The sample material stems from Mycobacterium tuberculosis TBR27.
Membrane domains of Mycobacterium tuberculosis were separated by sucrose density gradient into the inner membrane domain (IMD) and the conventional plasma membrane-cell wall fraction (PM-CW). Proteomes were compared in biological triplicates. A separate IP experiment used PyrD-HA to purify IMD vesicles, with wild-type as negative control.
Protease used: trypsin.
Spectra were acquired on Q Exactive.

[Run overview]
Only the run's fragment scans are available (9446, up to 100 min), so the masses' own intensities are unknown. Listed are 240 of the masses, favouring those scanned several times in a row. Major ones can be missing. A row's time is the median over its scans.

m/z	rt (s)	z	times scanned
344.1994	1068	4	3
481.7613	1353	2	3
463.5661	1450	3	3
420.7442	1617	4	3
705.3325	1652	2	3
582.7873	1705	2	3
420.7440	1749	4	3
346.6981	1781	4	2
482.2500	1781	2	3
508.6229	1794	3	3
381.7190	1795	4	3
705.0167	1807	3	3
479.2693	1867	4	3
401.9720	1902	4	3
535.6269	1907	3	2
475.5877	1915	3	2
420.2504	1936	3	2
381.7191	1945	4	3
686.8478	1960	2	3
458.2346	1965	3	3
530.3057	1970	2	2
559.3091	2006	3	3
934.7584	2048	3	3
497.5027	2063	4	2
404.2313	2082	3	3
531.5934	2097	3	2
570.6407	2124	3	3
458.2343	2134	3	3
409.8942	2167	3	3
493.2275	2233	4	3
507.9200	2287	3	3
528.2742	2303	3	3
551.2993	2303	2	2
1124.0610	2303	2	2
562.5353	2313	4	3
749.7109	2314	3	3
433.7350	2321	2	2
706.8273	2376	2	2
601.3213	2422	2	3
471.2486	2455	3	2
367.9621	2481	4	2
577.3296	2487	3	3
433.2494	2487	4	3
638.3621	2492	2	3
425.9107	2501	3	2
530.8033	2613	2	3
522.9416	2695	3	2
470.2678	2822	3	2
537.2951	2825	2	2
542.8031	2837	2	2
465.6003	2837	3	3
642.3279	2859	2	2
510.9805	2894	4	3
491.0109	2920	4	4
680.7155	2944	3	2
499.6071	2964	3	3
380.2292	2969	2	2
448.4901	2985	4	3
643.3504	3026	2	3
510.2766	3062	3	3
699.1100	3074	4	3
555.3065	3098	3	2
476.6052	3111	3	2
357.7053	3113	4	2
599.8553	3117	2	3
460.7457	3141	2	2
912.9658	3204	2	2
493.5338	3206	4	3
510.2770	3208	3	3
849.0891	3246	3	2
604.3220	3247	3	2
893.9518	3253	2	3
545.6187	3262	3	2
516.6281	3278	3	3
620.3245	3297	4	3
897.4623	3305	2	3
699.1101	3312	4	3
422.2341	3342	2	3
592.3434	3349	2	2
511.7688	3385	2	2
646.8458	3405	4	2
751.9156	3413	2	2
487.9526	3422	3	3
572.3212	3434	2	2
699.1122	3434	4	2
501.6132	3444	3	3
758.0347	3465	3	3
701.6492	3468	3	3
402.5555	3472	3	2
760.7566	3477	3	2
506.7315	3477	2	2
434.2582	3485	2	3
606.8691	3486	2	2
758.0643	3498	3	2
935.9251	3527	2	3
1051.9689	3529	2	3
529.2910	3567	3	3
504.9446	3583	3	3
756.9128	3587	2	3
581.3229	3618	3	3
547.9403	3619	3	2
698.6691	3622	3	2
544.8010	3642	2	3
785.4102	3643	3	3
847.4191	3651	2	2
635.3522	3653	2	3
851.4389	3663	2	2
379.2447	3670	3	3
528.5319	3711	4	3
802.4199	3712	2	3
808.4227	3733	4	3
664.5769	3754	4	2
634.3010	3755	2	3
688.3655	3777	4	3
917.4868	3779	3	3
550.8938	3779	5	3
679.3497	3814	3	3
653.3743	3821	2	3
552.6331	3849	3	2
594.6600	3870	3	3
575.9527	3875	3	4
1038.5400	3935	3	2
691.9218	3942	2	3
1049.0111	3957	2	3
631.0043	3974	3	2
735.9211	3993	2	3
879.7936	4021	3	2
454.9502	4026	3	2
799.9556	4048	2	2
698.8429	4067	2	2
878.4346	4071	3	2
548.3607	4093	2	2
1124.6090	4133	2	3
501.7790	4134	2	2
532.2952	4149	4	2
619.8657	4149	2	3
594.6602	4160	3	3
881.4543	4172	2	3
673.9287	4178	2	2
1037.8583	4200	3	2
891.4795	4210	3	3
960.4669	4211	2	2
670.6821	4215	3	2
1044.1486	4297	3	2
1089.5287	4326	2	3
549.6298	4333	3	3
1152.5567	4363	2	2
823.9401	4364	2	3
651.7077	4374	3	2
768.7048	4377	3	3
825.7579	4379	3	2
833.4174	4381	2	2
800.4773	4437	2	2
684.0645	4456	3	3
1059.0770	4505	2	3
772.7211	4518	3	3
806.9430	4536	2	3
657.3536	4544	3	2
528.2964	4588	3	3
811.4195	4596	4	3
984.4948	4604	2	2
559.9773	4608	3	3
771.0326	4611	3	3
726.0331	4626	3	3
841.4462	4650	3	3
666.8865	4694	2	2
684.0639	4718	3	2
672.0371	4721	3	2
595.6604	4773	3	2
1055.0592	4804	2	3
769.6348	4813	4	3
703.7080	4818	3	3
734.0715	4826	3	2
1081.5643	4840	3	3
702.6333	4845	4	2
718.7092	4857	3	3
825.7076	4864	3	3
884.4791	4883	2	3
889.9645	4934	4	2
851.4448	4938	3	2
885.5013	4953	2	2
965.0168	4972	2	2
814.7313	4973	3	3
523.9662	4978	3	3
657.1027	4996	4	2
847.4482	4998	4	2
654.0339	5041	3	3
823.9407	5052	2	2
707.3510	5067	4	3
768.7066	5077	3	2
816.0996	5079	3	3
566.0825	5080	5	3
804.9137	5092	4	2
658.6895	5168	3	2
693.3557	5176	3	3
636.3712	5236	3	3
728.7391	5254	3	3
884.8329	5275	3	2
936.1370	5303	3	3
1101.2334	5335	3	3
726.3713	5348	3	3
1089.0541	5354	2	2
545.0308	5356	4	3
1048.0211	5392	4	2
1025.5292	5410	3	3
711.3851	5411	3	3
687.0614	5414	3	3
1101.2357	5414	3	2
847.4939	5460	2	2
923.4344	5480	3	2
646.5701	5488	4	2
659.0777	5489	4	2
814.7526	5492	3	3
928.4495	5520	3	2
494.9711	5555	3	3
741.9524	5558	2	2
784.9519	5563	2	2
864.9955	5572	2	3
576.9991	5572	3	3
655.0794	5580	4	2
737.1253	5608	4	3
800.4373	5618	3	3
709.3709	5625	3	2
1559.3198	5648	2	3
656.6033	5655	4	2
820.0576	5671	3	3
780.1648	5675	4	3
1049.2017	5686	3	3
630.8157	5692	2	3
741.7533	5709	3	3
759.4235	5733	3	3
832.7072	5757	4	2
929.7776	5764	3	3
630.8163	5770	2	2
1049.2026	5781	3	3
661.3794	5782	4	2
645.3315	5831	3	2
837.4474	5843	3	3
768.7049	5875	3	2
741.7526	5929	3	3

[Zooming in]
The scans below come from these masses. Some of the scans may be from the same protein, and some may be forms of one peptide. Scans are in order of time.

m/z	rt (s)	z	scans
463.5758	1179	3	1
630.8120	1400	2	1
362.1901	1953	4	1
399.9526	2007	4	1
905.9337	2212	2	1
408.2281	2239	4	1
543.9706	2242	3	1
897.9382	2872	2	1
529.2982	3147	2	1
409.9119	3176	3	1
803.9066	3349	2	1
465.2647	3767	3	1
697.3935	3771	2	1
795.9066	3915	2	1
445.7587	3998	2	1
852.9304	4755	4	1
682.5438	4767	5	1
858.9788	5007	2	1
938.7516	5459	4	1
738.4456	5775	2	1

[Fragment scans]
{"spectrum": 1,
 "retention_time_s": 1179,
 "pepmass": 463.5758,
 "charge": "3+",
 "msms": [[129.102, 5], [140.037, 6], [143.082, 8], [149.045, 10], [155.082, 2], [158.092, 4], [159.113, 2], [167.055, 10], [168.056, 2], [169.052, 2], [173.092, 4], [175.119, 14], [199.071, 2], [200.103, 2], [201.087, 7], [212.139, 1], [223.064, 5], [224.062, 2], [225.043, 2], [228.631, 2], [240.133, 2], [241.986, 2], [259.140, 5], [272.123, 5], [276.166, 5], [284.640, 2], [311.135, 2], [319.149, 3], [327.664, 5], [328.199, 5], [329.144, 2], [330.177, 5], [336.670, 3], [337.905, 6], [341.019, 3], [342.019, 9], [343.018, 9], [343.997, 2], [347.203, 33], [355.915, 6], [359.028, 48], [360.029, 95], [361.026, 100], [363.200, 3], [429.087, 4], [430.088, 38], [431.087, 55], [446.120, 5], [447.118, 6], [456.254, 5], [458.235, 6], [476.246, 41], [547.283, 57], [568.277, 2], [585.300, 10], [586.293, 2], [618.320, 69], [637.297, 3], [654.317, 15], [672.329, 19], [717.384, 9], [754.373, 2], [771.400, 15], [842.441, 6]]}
Annotated peaks:
175.119,y1 +R
276.166,y2 +T
347.203,y3 +A
476.246,y4 +E
547.283,y5 +A
618.320,y6 +A
717.384,y7 +V
328.199,b3 +KQA
456.254,b4 +Q
228.631,b4^2
585.300,b5 +E
672.329,b6 +S
336.670,b6^2
771.400,b7 +V
842.441,b8 +A
158.092,y1-NH3
259.140,y2-NH3
330.177,y3-NH3
458.235,y4-H2O
240.133,b2-NH3
568.277,b5-NH3
284.640,b5-NH3^2
654.317,b6-H2O
327.664,b6-H2O^2
754.373,b7-NH3
143.082,internal AA
155.082,internal AT-H2O
173.092,internal AT
200.103,internal QA
201.087,internal AE
272.123,internal AAE
311.135,internal AQE-H2O
329.144,internal AQE
Top candidate: KQAQESVAAEATR [confident, 99%]
Source protein: Small ribosomal subunit protein uS2 (rpsB, P9WH39)

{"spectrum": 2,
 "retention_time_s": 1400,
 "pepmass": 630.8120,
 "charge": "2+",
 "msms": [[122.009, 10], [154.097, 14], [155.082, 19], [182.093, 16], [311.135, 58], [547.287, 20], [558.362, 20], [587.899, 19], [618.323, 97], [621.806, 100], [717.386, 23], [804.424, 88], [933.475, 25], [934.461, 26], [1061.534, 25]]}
Against scan 1, the neutral mass is about 128.10 Da lighter. Shared peaks include that scan's y5, y6 and y7.
Annotated peaks:
547.287,y5
618.323,y6 +A
717.386,y7 +V
804.424,y8 +S
933.475,y9 +E
1061.534,y10 +Q
182.093,b2-H2O
311.135,b3-NH3
621.806,prec-H2O^2
Top candidate: QAQESVAAEATR [confident, 99%]
Source protein: Small ribosomal subunit protein uS2 (rpsB, P9WH39)

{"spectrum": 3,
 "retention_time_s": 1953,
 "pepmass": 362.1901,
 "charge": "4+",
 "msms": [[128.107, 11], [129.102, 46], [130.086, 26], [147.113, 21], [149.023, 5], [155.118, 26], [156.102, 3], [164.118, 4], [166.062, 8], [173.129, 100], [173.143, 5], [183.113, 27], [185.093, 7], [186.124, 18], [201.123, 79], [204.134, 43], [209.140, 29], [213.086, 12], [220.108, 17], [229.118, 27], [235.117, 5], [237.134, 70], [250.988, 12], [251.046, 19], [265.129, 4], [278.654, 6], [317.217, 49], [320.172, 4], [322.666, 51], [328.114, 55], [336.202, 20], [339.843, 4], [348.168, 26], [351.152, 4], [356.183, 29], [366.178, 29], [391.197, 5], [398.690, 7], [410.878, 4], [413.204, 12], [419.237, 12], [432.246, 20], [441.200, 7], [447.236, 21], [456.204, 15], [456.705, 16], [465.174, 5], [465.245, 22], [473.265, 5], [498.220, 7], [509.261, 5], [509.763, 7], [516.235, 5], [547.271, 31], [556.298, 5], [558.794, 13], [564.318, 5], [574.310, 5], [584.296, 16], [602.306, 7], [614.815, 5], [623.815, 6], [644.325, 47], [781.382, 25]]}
Annotated peaks:
147.113,y1 +K
204.134,y2 +G
317.217,y3 +L
432.246,y4 +D
547.271,y5 +D
644.325,y6 +P
322.666,y6^2
781.382,y7 +H
391.197,y7^2
509.261,y9^2 +HV
339.843,y9^3
558.794,y10^2 +V
201.123,b2 +TV
129.102,y1-H2O
130.086,y1-NH3
186.124,y2-H2O
183.113,b2-H2O
173.129,a2
185.093,internal PD-CO
209.140,internal VH-CO
213.086,internal PD
229.118,internal VE
235.117,internal HP
237.134,internal VH
328.114,internal PDD
336.202,internal VHV
348.168,internal EVH-H2O
366.178,internal EVH
441.200,internal PDDL
465.174,internal HPDD
465.245,internal VEVH
473.265,internal VHVH
498.220,internal PDDLG
Top candidate: TVEVHVHPDDLGK [confident, 99%]
Source protein: RNA-binding protein KhpA (khpA, P9WFM7)

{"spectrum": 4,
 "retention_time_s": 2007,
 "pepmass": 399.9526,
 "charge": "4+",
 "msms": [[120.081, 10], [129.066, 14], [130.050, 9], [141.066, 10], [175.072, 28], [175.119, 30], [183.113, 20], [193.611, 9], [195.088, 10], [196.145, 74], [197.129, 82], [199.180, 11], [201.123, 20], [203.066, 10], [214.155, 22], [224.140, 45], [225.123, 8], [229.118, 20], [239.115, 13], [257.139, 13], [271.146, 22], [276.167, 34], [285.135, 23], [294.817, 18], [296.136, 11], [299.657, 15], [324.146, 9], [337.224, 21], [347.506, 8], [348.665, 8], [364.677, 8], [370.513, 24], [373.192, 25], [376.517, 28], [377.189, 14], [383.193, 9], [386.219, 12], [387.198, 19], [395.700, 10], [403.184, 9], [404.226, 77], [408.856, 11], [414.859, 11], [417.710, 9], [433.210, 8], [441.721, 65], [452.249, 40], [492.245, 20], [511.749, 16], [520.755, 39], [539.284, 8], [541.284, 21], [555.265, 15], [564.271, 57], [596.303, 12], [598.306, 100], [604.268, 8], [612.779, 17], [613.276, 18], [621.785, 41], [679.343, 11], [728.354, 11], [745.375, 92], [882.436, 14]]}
Annotated peaks:
175.119,y1 +R
276.167,y2 +T
404.226,y3 +Q
541.284,y4 +H
271.146,y4^2
598.306,y5 +G
299.657,y5^2
745.375,y6 +F
373.192,y6^2
882.436,y7 +H
441.721,y7^2
294.817,y7^3
492.245,y8^2 +T
520.755,y9^2 +G
347.506,y9^3
564.271,y10^2 +S
376.517,y10^3
621.785,y11^2 +D
414.859,y11^3
386.219,y3-H2O
387.198,y3-NH3
193.611,y3-H2O^2
728.354,y6-NH3
364.677,y6-NH3^2
433.210,y7-NH3^2
511.749,y9-H2O^2
555.265,y10-H2O^2
612.779,y11-H2O^2
613.276,y11-NH3^2
224.140,b2-H2O
225.123,b2-NH3
337.224,b3-H2O
452.249,b4-H2O
539.284,b5-H2O
596.303,b6-H2O
417.710,b8-H2O^2
214.155,a2
395.700,prec-NH3^4
175.072,internal DS-CO
195.088,internal GH
201.123,internal LD-CO
203.066,internal DS
229.118,internal LD
239.115,internal TH
257.139,internal HF-CO
285.135,internal HF
296.136,internal GTH
120.081,imm(F)
Top candidate: QLLDSGTHFGHQTR [confident, 99%]
Source protein: Small ribosomal subunit protein uS2 (rpsB, P9WH39)

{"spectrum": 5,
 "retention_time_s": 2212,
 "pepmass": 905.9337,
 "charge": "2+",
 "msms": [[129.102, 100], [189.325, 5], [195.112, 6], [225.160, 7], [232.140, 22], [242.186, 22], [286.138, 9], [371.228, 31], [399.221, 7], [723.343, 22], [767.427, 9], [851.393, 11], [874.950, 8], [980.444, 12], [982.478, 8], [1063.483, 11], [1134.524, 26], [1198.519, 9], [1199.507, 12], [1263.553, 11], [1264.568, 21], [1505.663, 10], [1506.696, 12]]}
Annotated peaks:
232.140,y2 +GR
723.343,y7
851.393,y8 +Q
980.444,y9 +E
1198.519,y11 +AM(+15.99)
242.186,b2 +LK
371.228,b3 +E
1063.483,y10-CH4SO
1134.524,y11-CH4SO
1263.553,y12-CH4SO
225.160,b2-NH3
767.427,b7-CH4SO
1199.507,y11 iso1
Top candidate: LKELEAM(+15.99)EQTGGFEGR [fairly confident, 90%]
Source protein: Small ribosomal subunit protein uS2 (rpsB, P9WH39)

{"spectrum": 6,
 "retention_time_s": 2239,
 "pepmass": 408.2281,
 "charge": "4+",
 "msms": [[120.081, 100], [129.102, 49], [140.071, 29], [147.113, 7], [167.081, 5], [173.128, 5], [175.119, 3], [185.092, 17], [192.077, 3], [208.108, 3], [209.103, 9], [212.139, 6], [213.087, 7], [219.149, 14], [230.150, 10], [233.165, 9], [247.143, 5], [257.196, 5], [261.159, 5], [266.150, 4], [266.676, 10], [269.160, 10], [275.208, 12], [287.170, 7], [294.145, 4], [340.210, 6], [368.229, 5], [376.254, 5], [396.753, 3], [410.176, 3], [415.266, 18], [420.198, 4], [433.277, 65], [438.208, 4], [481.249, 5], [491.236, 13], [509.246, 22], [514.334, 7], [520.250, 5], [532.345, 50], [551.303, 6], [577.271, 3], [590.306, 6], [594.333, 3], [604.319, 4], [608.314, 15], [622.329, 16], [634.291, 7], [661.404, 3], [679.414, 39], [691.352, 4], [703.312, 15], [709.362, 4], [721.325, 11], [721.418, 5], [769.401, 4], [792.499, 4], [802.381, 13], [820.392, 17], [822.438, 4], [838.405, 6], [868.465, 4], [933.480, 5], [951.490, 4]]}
Annotated peaks:
147.113,y1 +K
275.208,y2 +K
376.254,y3 +T
433.277,y4 +G
532.345,y5 +V
266.676,y5^2
679.414,y6 +F
340.210,y6^2
792.499,y7 +L
396.753,y7^2
838.405,b9
951.490,b10 +L
129.102,y1-H2O
257.196,y2-H2O
415.266,y4-H2O
514.334,y5-H2O
661.404,y6-H2O
213.087,b2-H2O
520.250,b5-H2O
577.271,b6-H2O
634.291,b7-H2O
721.325,b8-H2O
820.392,b9-H2O
933.480,b10-H2O
590.306,b12-H2O^2
209.103,internal AH
212.139,internal TK-H2O
219.149,internal FV-CO
230.150,internal TK
233.165,internal LF-CO
247.143,internal FV
261.159,internal LF
269.160,internal GTK-H2O
287.170,internal GTK
120.081,imm(F)
Top candidate: ETVAHGGSVLFVGTKK [fairly confident, 90%]
Source protein: Small ribosomal subunit protein uS2 (rpsB, P9WH39)

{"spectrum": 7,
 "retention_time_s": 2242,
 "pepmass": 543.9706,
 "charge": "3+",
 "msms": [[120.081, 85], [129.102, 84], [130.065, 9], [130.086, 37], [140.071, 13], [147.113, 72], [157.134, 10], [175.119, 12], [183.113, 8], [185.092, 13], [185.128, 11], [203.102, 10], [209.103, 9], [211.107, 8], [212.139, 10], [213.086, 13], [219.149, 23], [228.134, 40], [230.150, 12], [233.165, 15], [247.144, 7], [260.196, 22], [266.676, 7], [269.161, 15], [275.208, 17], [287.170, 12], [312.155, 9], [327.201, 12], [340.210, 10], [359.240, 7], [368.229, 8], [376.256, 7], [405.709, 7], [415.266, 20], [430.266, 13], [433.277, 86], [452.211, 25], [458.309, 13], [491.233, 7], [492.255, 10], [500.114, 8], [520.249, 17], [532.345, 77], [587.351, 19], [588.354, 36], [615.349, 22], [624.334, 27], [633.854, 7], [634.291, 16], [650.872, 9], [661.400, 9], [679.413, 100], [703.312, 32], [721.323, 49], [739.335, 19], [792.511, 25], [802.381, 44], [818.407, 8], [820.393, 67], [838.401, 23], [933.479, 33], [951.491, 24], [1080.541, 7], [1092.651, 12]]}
The same neutral mass as scan 6, at another charge and at about the same time. Shared peaks include scan 6's y1, y2, y3, y4, y5, y5^2, y6 and y6^2.
Annotated peaks:
147.113,y1 +K
275.208,y2 +K
376.256,y3 +T
433.277,y4 +G
532.345,y5 +V
266.676,y5^2
679.413,y6 +F
340.210,y6^2
1092.651,y11
615.349,y12^2 +H
650.872,y13^2 +A
739.335,b8
838.401,b9 +V
951.491,b10 +L
129.102,y1-H2O
130.086,y1-NH3
415.266,y4-H2O
661.400,y6-H2O
213.086,b2-H2O
312.155,b3-H2O
520.249,b5-H2O
634.291,b7-H2O
721.323,b8-H2O
820.393,b9-H2O
933.479,b10-H2O
1080.541,b11-H2O
203.102,a2
209.103,internal AH
212.139,internal TK-H2O
219.149,internal FV-CO
230.150,internal TK
247.144,internal FV
269.161,internal GTK-H2O
287.170,internal GTK
120.081,imm(F)
Top candidate: ETVAHGGSVLFVGTKK [confident, 99%]
Source protein: Small ribosomal subunit protein uS2 (rpsB, P9WH39)

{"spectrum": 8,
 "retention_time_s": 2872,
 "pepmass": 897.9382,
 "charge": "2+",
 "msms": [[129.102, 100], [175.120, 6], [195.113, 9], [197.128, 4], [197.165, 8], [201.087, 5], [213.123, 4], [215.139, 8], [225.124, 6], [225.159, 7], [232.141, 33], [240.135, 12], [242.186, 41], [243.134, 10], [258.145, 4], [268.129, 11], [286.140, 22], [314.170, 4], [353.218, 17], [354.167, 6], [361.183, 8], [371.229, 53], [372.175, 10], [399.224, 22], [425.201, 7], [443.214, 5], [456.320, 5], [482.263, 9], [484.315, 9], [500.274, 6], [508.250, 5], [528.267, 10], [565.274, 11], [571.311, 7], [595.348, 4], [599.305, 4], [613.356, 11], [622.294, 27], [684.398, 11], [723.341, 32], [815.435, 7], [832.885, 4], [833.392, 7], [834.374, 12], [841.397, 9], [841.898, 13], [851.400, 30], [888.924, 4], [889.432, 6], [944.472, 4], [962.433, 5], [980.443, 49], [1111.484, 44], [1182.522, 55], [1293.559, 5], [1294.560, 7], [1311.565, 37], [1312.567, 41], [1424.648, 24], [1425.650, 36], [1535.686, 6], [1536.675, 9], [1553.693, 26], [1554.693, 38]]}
Compared with scan 5, this peptide measures about 15.99 Da lighter. The peaks in common include scan 5's b2, b3, y2, y7, y8 and y9. Shifted by that mass: scan 5's y11 to 1182.522.
Annotated peaks:
175.120,y1 +R
232.141,y2 +G
361.183,y3 +E
508.250,y4 +F
565.274,y5 +G
622.294,y6 +G
723.341,y7 +T
851.400,y8 +Q
980.443,y9 +E
1111.484,y10 +M
1182.522,y11 +A
1311.565,y12 +E
1424.648,y13 +L
1553.693,y14 +E
841.397,y15^2 +K
242.186,b2 +LK
371.229,b3 +E
484.315,b4 +L
613.356,b5 +E
684.398,b6 +A
815.435,b7 +M
944.472,b8 +E
833.392,y8-H2O
834.374,y8-NH3
962.433,y9-H2O
1293.559,y12-H2O
1535.686,y14-H2O
1536.675,y14-NH3
832.885,y15-NH3^2
225.159,b2-NH3
353.218,b3-H2O
595.348,b5-H2O
456.320,a4
889.432,prec-NH3^2
201.087,internal EA
215.139,internal EL-CO
225.124,internal EL-H2O
240.135,internal KE-H2O
243.134,internal EL
258.145,internal KE
314.170,internal LEA
354.167,internal ELE-H2O
372.175,internal ELE
443.214,internal ELEA
500.274,internal KELE
841.898,y15^2 iso1
1294.560,y12-H2O iso1
1312.567,y12 iso1
1425.650,y13 iso1
1554.693,y14 iso1
Top candidate: LKELEAMEQTGGFEGR [confident, 99%]
Source protein: Small ribosomal subunit protein uS2 (rpsB, P9WH39)

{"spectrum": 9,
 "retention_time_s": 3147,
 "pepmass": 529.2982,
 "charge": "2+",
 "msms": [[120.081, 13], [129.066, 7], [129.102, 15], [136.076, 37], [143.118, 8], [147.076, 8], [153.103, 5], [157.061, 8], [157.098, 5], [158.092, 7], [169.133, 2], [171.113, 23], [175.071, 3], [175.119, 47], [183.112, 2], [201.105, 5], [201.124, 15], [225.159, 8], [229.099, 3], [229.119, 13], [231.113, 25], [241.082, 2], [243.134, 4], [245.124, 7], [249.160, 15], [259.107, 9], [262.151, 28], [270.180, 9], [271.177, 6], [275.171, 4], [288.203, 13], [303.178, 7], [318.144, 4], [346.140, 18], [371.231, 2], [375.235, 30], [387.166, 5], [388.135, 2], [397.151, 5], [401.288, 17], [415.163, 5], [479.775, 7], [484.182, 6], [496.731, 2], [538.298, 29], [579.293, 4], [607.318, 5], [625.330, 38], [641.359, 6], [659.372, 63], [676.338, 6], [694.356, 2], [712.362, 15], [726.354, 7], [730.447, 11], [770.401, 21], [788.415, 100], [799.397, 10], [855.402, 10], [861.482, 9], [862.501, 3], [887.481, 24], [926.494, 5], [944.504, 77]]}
Annotated peaks:
175.119,y1 +R
288.203,y2 +L
401.288,y3 +L
659.372,y5 +EE
788.415,y6 +E
887.481,y7 +V
944.504,y8 +G
171.113,b2 +LG
270.180,b3 +V
770.401,b7
158.092,y1-NH3
271.177,y2-NH3
641.359,y5-H2O
926.494,y8-H2O
153.103,b2-H2O
143.118,a2
129.102,internal GV-CO
157.098,internal GV
201.124,internal VE-CO
229.119,internal VE
243.134,internal EL
388.135,internal EEE
Top candidate: LGVEEELLR [confident, 99%]
Source protein: GTPase Obg (obg, P9WMT1)

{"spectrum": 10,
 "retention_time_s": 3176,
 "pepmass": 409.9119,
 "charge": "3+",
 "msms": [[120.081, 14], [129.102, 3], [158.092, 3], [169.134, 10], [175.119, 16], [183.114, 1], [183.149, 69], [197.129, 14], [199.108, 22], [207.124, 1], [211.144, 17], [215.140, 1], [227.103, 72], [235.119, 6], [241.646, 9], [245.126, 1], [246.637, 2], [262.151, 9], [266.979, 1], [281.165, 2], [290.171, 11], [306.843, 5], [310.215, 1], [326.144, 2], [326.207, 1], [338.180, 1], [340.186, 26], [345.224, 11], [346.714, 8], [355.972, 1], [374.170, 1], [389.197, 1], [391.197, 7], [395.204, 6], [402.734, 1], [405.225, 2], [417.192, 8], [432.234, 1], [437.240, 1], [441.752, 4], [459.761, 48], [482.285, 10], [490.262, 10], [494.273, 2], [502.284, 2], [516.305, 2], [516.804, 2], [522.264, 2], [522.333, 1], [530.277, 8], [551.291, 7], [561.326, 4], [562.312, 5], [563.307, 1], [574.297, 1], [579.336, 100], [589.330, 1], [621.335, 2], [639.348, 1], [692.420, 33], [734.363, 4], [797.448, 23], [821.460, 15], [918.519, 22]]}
Annotated peaks:
175.119,y1 +R
345.224,y3 +GL
482.285,y4 +H
241.646,y4^2
579.336,y5 +P
290.171,y5^2
692.420,y6 +L
346.714,y6^2
821.460,y7 +E
918.519,y8 +P
459.761,y8^2
306.843,y8^3
516.305,y9^2 +L
197.129,b2 +VP
310.215,b3 +L
158.092,y1-NH3
562.312,y5-NH3
169.134,a2
183.149,internal PL-CO
199.108,internal PE-CO
207.124,internal PH-CO
211.144,internal PL
227.103,internal PE
235.119,internal PH
340.186,internal LPE
405.225,internal LPHG
437.240,internal PLPE
574.297,internal PELPH
516.804,y9^2 iso1
563.307,y5-NH3 iso1
Top candidate: VPLPELPHGLR [confident, 99%]
Source protein: Conserved exported protein of uncharacterized function (A4S10_03389, A0A045JUR1)

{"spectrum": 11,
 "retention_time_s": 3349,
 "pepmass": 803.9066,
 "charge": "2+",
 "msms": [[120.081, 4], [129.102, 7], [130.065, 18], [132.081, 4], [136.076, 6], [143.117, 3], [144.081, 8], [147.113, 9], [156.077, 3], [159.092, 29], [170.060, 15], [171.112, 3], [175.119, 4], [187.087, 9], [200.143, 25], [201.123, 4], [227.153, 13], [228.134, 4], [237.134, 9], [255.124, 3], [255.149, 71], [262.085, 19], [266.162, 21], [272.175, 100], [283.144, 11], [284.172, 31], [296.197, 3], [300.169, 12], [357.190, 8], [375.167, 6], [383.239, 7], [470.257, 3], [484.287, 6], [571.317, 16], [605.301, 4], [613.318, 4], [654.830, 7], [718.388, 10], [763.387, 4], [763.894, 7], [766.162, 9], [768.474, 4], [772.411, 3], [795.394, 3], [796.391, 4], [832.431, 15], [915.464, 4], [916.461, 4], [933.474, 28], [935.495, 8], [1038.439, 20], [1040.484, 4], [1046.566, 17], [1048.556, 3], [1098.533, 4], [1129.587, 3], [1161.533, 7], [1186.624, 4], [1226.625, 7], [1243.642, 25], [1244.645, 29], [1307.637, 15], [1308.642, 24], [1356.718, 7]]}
Annotated peaks:
147.113,y1 +K
284.172,y2 +H
383.239,y3 +V
484.287,y4 +T
571.317,y5 +S
718.388,y6 +F
832.431,y7 +N
933.474,y8 +T
1046.566,y9 +L
1307.637,y12 +GGM(+15.99)
300.169,b2 +WL
357.190,b3 +G
129.102,y1-H2O
266.162,y2-H2O
915.464,y8-H2O
916.461,y8-NH3
1129.587,y10-CH4SO
1186.624,y11-CH4SO
1243.642,y12-CH4SO
1356.718,y13-CH4SO
272.175,a2
795.394,prec-NH3^2
143.117,internal LG-CO
171.112,internal LG
201.123,internal TV
228.134,internal LGG
237.134,internal VH
262.085,internal GGM(+15.99)
375.167,internal LGGM(+15.99)
120.081,imm(F)
159.092,imm(W)
1244.645,y12-CH4SO iso1
1308.642,y12 iso1
Top candidate: WLGGM(+15.99)LTNFSTVHK [confident, 99%]
Source protein: Small ribosomal subunit protein uS2 (rpsB, P9WH39)

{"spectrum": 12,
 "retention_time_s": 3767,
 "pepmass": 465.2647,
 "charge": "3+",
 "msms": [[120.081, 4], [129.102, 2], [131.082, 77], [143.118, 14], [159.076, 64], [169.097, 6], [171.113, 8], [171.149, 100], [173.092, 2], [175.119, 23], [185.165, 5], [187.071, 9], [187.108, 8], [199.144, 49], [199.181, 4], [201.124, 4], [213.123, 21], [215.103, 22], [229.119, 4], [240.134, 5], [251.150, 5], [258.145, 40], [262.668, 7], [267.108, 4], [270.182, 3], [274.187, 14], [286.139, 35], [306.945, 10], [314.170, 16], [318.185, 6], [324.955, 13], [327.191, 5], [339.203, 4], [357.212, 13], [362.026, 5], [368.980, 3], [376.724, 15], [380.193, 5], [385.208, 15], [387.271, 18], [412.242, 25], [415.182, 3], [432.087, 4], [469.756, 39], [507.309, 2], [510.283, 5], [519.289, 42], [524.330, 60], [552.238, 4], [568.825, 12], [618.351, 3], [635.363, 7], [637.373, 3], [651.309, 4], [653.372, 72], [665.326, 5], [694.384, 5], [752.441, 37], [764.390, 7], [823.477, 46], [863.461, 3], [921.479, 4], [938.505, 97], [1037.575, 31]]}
Annotated peaks:
175.119,y1 +R
274.187,y2 +V
387.271,y3 +L
524.330,y4 +H
262.668,y4^2
653.372,y5 +E
327.191,y5^2
752.441,y6 +V
376.724,y6^2
823.477,y7 +A
412.242,y7^2
938.505,y8 +D
469.756,y8^2
1037.575,y9 +V
519.289,y9^2
568.825,y10^2 +V
159.076,b2 +SA
258.145,b3 +V
357.212,b4 +V
635.363,y5-H2O
318.185,y5-H2O^2
921.479,y8-NH3
510.283,y9-H2O^2
240.134,b3-H2O
339.203,b4-H2O
131.082,a2
143.118,internal AV-CO
171.113,internal AV
171.149,internal VV-CO
187.071,internal DA
187.108,internal VD-CO
199.144,internal VV
201.124,internal VE-CO
215.103,internal VD
229.119,internal VE
251.150,internal HL
267.108,internal EH
270.182,internal AVV
286.139,internal VDA
314.170,internal VVD
380.193,internal EHL
385.208,internal VVDA
415.182,internal DAVE
Top candidate: SAVVVDAVEHLVR [confident, 99%]
Source protein: RNA-binding protein KhpA (khpA, P9WFM7)

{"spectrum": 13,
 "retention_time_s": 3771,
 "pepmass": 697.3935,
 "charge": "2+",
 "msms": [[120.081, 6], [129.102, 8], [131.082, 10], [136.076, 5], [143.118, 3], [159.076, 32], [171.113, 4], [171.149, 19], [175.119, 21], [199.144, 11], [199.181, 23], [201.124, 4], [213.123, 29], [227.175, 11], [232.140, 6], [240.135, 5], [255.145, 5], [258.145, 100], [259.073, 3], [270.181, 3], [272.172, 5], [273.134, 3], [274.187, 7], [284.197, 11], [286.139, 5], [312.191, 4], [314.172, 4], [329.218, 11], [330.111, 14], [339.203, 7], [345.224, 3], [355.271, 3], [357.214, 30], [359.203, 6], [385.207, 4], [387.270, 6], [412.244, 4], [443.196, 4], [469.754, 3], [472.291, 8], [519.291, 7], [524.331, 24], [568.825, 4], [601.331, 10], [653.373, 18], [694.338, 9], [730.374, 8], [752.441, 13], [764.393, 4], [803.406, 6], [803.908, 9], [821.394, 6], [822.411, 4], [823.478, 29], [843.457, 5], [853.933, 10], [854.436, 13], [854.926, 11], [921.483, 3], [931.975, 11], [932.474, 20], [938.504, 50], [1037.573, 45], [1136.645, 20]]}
The same neutral mass as scan 12, in a different charge state and at about the same time. The peaks in common include scan 12's y6, y7, y7^2, y8, y8^2, y9, y9^2 and y10^2.
Annotated peaks:
175.119,y1 +R
274.187,y2 +V
387.270,y3 +L
524.331,y4 +H
653.373,y5 +E
752.441,y6 +V
823.478,y7 +A
412.244,y7^2
938.504,y8 +D
469.754,y8^2
1037.573,y9 +V
519.291,y9^2
1136.645,y10 +V
568.825,y10^2
159.076,b2 +SA
258.145,b3 +V
357.214,b4 +V
921.483,y8-NH3
240.135,b3-H2O
339.203,b4-H2O
601.331,b12-H2O^2
131.082,a2
329.218,a4
143.118,internal AV-CO
171.113,internal AV
171.149,internal VV-CO
199.144,internal VV
270.181,internal AVV
286.139,internal VDA
314.172,internal VVD
385.207,internal VVDA
Top candidate: SAVVVDAVEHLVR [confident, 99%]
Source protein: RNA-binding protein KhpA (khpA, P9WFM7)

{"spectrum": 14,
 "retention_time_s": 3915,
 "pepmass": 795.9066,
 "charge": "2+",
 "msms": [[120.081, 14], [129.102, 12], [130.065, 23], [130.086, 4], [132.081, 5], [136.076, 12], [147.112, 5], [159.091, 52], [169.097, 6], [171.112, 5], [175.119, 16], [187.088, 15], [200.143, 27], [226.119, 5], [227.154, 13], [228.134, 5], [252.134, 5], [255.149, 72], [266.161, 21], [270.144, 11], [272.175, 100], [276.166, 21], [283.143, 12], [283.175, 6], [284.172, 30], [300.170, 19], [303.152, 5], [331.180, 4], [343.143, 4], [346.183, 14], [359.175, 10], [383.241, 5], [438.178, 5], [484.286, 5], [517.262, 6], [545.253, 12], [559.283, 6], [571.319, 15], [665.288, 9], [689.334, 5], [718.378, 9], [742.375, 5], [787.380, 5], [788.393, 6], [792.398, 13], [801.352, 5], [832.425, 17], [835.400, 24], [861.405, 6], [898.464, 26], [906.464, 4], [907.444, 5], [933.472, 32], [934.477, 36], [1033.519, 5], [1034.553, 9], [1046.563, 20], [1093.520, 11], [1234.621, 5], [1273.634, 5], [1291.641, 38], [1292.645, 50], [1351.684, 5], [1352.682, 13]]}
Against scan 11, this peptide measures about 16.00 Da lighter. The peaks in common include that scan's y1, y2, y3, y4, y5, y7, y8 and y9. Shifted by that mass: that scan's y12 to 1291.641.
Annotated peaks:
147.112,y1 +K
284.172,y2 +H
383.241,y3 +V
484.286,y4 +T
571.319,y5 +S
832.425,y7 +NF
933.472,y8 +T
1046.563,y9 +L
1234.621,y11 +GM
1291.641,y12 +G
300.170,b2 +WL
545.253,b5 +GGM
129.102,y1-H2O
130.086,y1-NH3
266.161,y2-H2O
1273.634,y12-H2O
272.175,a2
517.262,a5
171.112,internal LG
228.134,internal LGG
346.183,internal MLT
359.175,internal LGGM
120.081,imm(F)
159.091,imm(W)
934.477,y8 iso1
1292.645,y12 iso1
Top candidate: WLGGMLTNFSTVHK [confident, 99%]
Source protein: Small ribosomal subunit protein uS2 (rpsB, P9WH39)

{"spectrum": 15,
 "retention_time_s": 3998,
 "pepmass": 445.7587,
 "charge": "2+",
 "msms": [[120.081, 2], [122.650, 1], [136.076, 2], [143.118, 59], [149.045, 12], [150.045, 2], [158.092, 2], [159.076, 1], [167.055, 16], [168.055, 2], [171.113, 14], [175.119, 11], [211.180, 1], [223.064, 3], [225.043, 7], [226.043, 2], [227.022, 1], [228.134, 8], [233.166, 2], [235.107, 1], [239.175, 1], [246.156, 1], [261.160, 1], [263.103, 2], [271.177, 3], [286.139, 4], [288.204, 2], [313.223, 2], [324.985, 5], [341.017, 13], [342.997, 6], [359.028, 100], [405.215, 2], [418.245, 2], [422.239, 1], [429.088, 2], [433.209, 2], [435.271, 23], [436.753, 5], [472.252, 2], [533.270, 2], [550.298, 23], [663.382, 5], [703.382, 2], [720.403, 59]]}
Annotated peaks:
175.119,y1 +R
288.204,y2 +L
435.271,y3 +F
550.298,y4 +D
663.382,y5 +L
720.403,y6 +G
171.113,b2 +GL
228.134,b3 +G
158.092,y1-NH3
271.177,y2-NH3
418.245,y3-NH3
533.270,y4-NH3
703.382,y6-NH3
143.118,a2
436.753,prec-H2O^2
233.166,internal FL-CO
235.107,internal DF-CO
261.160,internal FL
263.103,internal DF
286.139,internal GLD
433.209,internal GLDF
120.081,imm(F)
Top candidate: GLGLDFLR [confident, 99%]
Source protein: GTPase Obg (obg, P9WMT1)

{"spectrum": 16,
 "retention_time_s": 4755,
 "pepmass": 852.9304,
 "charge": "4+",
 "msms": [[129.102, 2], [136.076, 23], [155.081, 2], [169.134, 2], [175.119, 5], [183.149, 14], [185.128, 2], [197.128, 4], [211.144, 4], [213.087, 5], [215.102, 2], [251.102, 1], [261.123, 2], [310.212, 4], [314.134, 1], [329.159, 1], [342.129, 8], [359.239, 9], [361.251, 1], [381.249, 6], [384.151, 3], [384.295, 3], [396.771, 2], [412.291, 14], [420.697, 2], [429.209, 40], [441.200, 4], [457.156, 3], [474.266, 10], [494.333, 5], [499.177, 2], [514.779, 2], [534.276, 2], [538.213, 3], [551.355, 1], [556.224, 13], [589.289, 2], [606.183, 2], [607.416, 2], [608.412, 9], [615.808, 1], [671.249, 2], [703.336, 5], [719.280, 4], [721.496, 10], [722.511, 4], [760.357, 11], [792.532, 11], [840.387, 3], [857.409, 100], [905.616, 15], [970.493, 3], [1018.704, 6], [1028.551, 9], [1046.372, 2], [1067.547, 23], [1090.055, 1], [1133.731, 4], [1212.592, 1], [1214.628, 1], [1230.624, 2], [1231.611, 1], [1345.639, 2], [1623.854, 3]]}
Annotated peaks:
175.119,y1 +R
359.239,y3 +AI
474.266,y4 +D
589.289,y5 +D
703.336,y6 +N
760.357,y7 +G
857.409,y8 +P
429.209,y8^2
970.493,y9 +I
1067.547,y10 +P
534.276,y10^2
615.808,y11^2 +Y
1345.639,y12 +D
412.291,b4
608.412,b6 +PV
721.496,b7 +I
361.251,b7^2
792.532,b8 +A
396.771,b8^2
905.616,b9 +I
1018.704,b10 +L
1133.731,b11 +D
1090.055,b20^2
840.387,y8-NH3
420.697,y8-NH3^2
1212.592,y11-H2O
384.295,a4
155.081,internal PG
169.134,internal PV-CO
183.149,internal IP-CO
185.128,internal IA
197.128,internal PV
211.144,internal IP
213.087,internal DP
215.102,internal VD
261.123,internal YP
310.212,internal IPV
342.129,internal PDE
381.249,internal LGIP
384.151,internal PGND
441.200,internal PDEV
457.156,internal DPDE
494.333,internal PVIAI
499.177,internal PGNDD
556.224,internal PDEVD
607.416,internal PVIAIL
719.280,internal PDEVDY
136.076,imm(Y)
722.511,b7 iso1
Top candidate: KLGIPVIAILDTNC(+57.02)DPDEVDYPIPGNDDAIR [confident, 99%]
Source protein: Small ribosomal subunit protein uS2 (rpsB, P9WH39)

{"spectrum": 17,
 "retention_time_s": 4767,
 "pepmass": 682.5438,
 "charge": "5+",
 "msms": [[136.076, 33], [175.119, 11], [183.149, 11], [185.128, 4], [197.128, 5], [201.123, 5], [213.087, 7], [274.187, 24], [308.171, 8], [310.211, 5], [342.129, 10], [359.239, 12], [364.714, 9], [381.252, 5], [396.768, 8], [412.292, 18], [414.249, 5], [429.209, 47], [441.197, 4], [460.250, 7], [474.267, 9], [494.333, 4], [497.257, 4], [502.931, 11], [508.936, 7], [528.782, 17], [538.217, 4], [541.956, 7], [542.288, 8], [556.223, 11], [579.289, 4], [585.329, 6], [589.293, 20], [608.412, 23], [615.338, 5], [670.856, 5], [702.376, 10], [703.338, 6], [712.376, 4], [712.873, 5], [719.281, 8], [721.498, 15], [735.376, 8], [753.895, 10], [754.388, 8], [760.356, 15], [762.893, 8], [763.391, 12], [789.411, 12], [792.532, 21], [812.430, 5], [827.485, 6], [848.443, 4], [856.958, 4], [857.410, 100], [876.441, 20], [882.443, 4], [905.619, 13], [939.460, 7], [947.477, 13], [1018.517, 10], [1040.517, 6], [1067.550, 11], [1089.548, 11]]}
The same neutral mass as scan 16, in a different charge state and at about the same time. Shared peaks include that scan's y3, y4, y5, y6, y7, y8, y8^2 and y10.
Annotated peaks:
175.119,y1 +R
359.239,y3 +AI
474.267,y4 +D
589.293,y5 +D
703.338,y6 +N
760.356,y7 +G
857.410,y8 +P
429.209,y8^2
1067.550,y10 +PI
412.292,b4
608.412,b6 +PV
721.498,b7 +I
792.532,b8 +A
396.768,b8^2
905.619,b9 +I
185.128,internal IA
197.128,internal PV
213.087,internal DP
310.211,internal IPV
342.129,internal PDE
381.252,internal LGIP
441.197,internal PDEV
494.333,internal PVIAI
556.223,internal PDEVD
719.281,internal PDEVDY
136.076,imm(Y)
Top candidate: KLGIPVIAILDTNC(+57.02)DPDEVDYPIPGNDDAIR [fairly confident, 90%]
Source protein: Small ribosomal subunit protein uS2 (rpsB, P9WH39)
Probably co-isolated: HIHVQLVNDLNGTTVAAASSIEADVR [z=4] - y2 274.187, y4 460.250, b5 615.338, y6 702.376, y7 789.411, b7 827.485, y8 876.441, y9 947.477, y10 1018.517, y11 1089.548

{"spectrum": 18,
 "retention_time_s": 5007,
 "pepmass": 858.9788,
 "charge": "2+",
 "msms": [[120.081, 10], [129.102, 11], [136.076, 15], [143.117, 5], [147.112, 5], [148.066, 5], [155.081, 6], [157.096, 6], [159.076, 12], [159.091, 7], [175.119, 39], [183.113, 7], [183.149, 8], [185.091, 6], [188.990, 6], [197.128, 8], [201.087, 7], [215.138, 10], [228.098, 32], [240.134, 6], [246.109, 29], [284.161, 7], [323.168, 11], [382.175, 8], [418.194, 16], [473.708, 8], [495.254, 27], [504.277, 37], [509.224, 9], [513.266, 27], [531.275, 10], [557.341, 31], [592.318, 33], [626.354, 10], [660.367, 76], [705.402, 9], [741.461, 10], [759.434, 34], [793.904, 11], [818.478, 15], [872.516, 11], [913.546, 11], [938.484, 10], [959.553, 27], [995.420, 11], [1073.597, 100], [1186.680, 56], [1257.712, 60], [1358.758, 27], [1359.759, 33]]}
Annotated peaks:
175.119,y1 +R
504.277,y4 +LTD
660.367,y6 +GV
759.434,y7 +V
872.516,y8 +L
959.553,y9 +S
1073.597,y10 +N
1186.680,y11 +I
1257.712,y12 +A
1358.758,y13 +T
159.076,b2 +TG
246.109,b3 +S
531.275,b6 +LTA
228.098,b3-H2O
513.266,b6-H2O
626.354,b7-H2O
129.102,internal VG-CO
157.096,internal VG
197.128,internal LT-H2O
215.138,internal LT
1359.759,y13 iso1
Top candidate: TGSLTAINSLVGVLTDR [confident, 99%]
Source protein: Carboxypeptidase Rv3627c (Rv3627c, O06380)

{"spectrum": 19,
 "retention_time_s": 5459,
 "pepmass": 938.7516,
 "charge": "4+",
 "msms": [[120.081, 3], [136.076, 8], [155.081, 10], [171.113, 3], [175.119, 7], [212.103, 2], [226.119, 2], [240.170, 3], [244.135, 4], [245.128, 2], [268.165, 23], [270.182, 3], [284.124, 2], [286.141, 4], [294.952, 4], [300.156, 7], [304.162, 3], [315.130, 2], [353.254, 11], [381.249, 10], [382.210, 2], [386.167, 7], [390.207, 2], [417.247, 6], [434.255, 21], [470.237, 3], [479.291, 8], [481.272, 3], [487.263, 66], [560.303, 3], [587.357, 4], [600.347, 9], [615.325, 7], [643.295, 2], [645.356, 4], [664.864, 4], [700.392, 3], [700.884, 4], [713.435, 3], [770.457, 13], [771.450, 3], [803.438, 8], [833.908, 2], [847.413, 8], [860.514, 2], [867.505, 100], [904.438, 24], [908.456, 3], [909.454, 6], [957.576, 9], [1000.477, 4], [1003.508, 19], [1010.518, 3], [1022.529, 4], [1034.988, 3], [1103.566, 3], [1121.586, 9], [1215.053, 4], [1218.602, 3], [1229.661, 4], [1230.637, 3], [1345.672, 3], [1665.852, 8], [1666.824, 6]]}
Annotated peaks:
175.119,y1 +R
390.207,y4 +GAS
487.263,y5 +P
244.135,y5^2
600.347,y6 +I
713.435,y7 +L
770.457,y8 +G
867.505,y9 +P
434.255,y9^2
300.156,b3 +IAD
1022.529,b9
1121.586,b10 +V
245.128,y2-NH3
470.237,y5-NH3
1103.566,b10-H2O
155.081,internal PG
212.103,internal PN
226.119,internal PGA
268.165,internal PGL
286.141,internal VAD
381.249,internal PGLI
382.210,internal PNLG
481.272,internal PNLGV
560.303,internal PFTTL
120.081,imm(F)
136.076,imm(Y)
771.450,y8 iso1
Top candidate: IADYPFTTLVPNLGVVSAGEHAFTVADVPGLIPGASR [fairly confident, 90%]
Source protein: GTPase Obg (obg, P9WMT1)
Probably co-isolated: VAVFAVGEKADAAVAAGADVVGSDDLIER [z=3] - b2 171.113, b3 270.182, y2 304.162, b4 417.247, b6 587.357, y5 645.356, y7 847.413, y8 904.438, y9 1003.508, b13 1229.661, y13 1345.672

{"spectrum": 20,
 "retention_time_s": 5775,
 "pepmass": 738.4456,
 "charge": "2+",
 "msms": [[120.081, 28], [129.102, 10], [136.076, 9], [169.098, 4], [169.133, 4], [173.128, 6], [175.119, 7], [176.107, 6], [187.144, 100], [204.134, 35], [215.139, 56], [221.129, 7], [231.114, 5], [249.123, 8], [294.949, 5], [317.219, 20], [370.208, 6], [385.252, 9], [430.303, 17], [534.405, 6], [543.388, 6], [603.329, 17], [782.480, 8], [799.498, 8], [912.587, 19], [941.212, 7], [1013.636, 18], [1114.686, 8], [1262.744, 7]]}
Annotated peaks:
204.134,y2 +GK
317.219,y3 +I
430.303,y4 +L
543.388,y5 +L
799.498,y7 +QQ
912.587,y8 +L
1013.636,y9 +T
1114.686,y10 +T
215.139,b2 +TL
129.102,y1-H2O
782.480,y7-NH3
187.144,a2
221.129,internal FT-CO
231.114,internal FT-H2O
249.123,internal FT
370.208,internal LQQ
120.081,imm(F)
Top candidate: TLFTTLQQLLIGK [confident, 99%]
Source protein: Conserved exported protein of uncharacterized function (A4S10_03389, A0A045JUR1)

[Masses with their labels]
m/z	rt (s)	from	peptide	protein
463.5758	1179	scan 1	KQAQESVAAEATR	rpsB
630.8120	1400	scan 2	QAQESVAAEATR	rpsB
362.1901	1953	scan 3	TVEVHVHPDDLGK	khpA
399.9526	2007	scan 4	QLLDSGTHFGHQTR	rpsB
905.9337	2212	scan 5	LKELEAM(+15.99)EQTGGFEGR	rpsB
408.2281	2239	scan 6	ETVAHGGSVLFVGTKK	rpsB
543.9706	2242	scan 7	ETVAHGGSVLFVGTKK	rpsB
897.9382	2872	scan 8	LKELEAMEQTGGFEGR	rpsB
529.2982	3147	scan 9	LGVEEELLR	obg
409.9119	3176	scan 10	VPLPELPHGLR	Conserved exported protein of uncharacterized function (A0A045JUR1)
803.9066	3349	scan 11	WLGGM(+15.99)LTNFSTVHK	rpsB
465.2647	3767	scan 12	SAVVVDAVEHLVR	khpA
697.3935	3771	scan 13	SAVVVDAVEHLVR	khpA
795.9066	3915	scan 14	WLGGMLTNFSTVHK	rpsB
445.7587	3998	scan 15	GLGLDFLR	obg
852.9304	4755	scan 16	KLGIPVIAILDTNC(+57.02)DPDEVDYPIPGNDDAIR	rpsB
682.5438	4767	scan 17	KLGIPVIAILDTNC(+57.02)DPDEVDYPIPGNDDAIR	rpsB
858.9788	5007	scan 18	TGSLTAINSLVGVLTDR	Rv3627c
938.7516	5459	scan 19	IADYPFTTLVPNLGVVSAGEHAFTVADVPGLIPGASR	obg
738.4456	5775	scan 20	TLFTTLQQLLIGK	Conserved exported protein of uncharacterized function (A0A045JUR1)

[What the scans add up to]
- Scans 1, 2, 4, 5, 6, 7, 8, 11, 14, 16 and 17: 7 peptides of Small ribosomal subunit protein uS2 (rpsB, P9WH39). These scans cover residues 8-21, 59-86, 96-109, 114-129 and 178-208 of its 287 residues.
- Scans 3, 12 and 13: 2 peptides of RNA-binding protein KhpA (khpA, P9WFM7). These scans cover residues 2-14 and 35-47 of its 80 residues.
- Scans 9, 15 and 19: 3 peptides of GTPase Obg (obg, P9WMT1). These scans cover residues 186-222, 225-232 and 408-416 of its 479 residues.
- Scans 10 and 20: 2 peptides of Conserved exported protein of uncharacterized function (A4S10_03389, A0A045JUR1). These scans cover residues 46-58 and 217-227 of its 280 residues.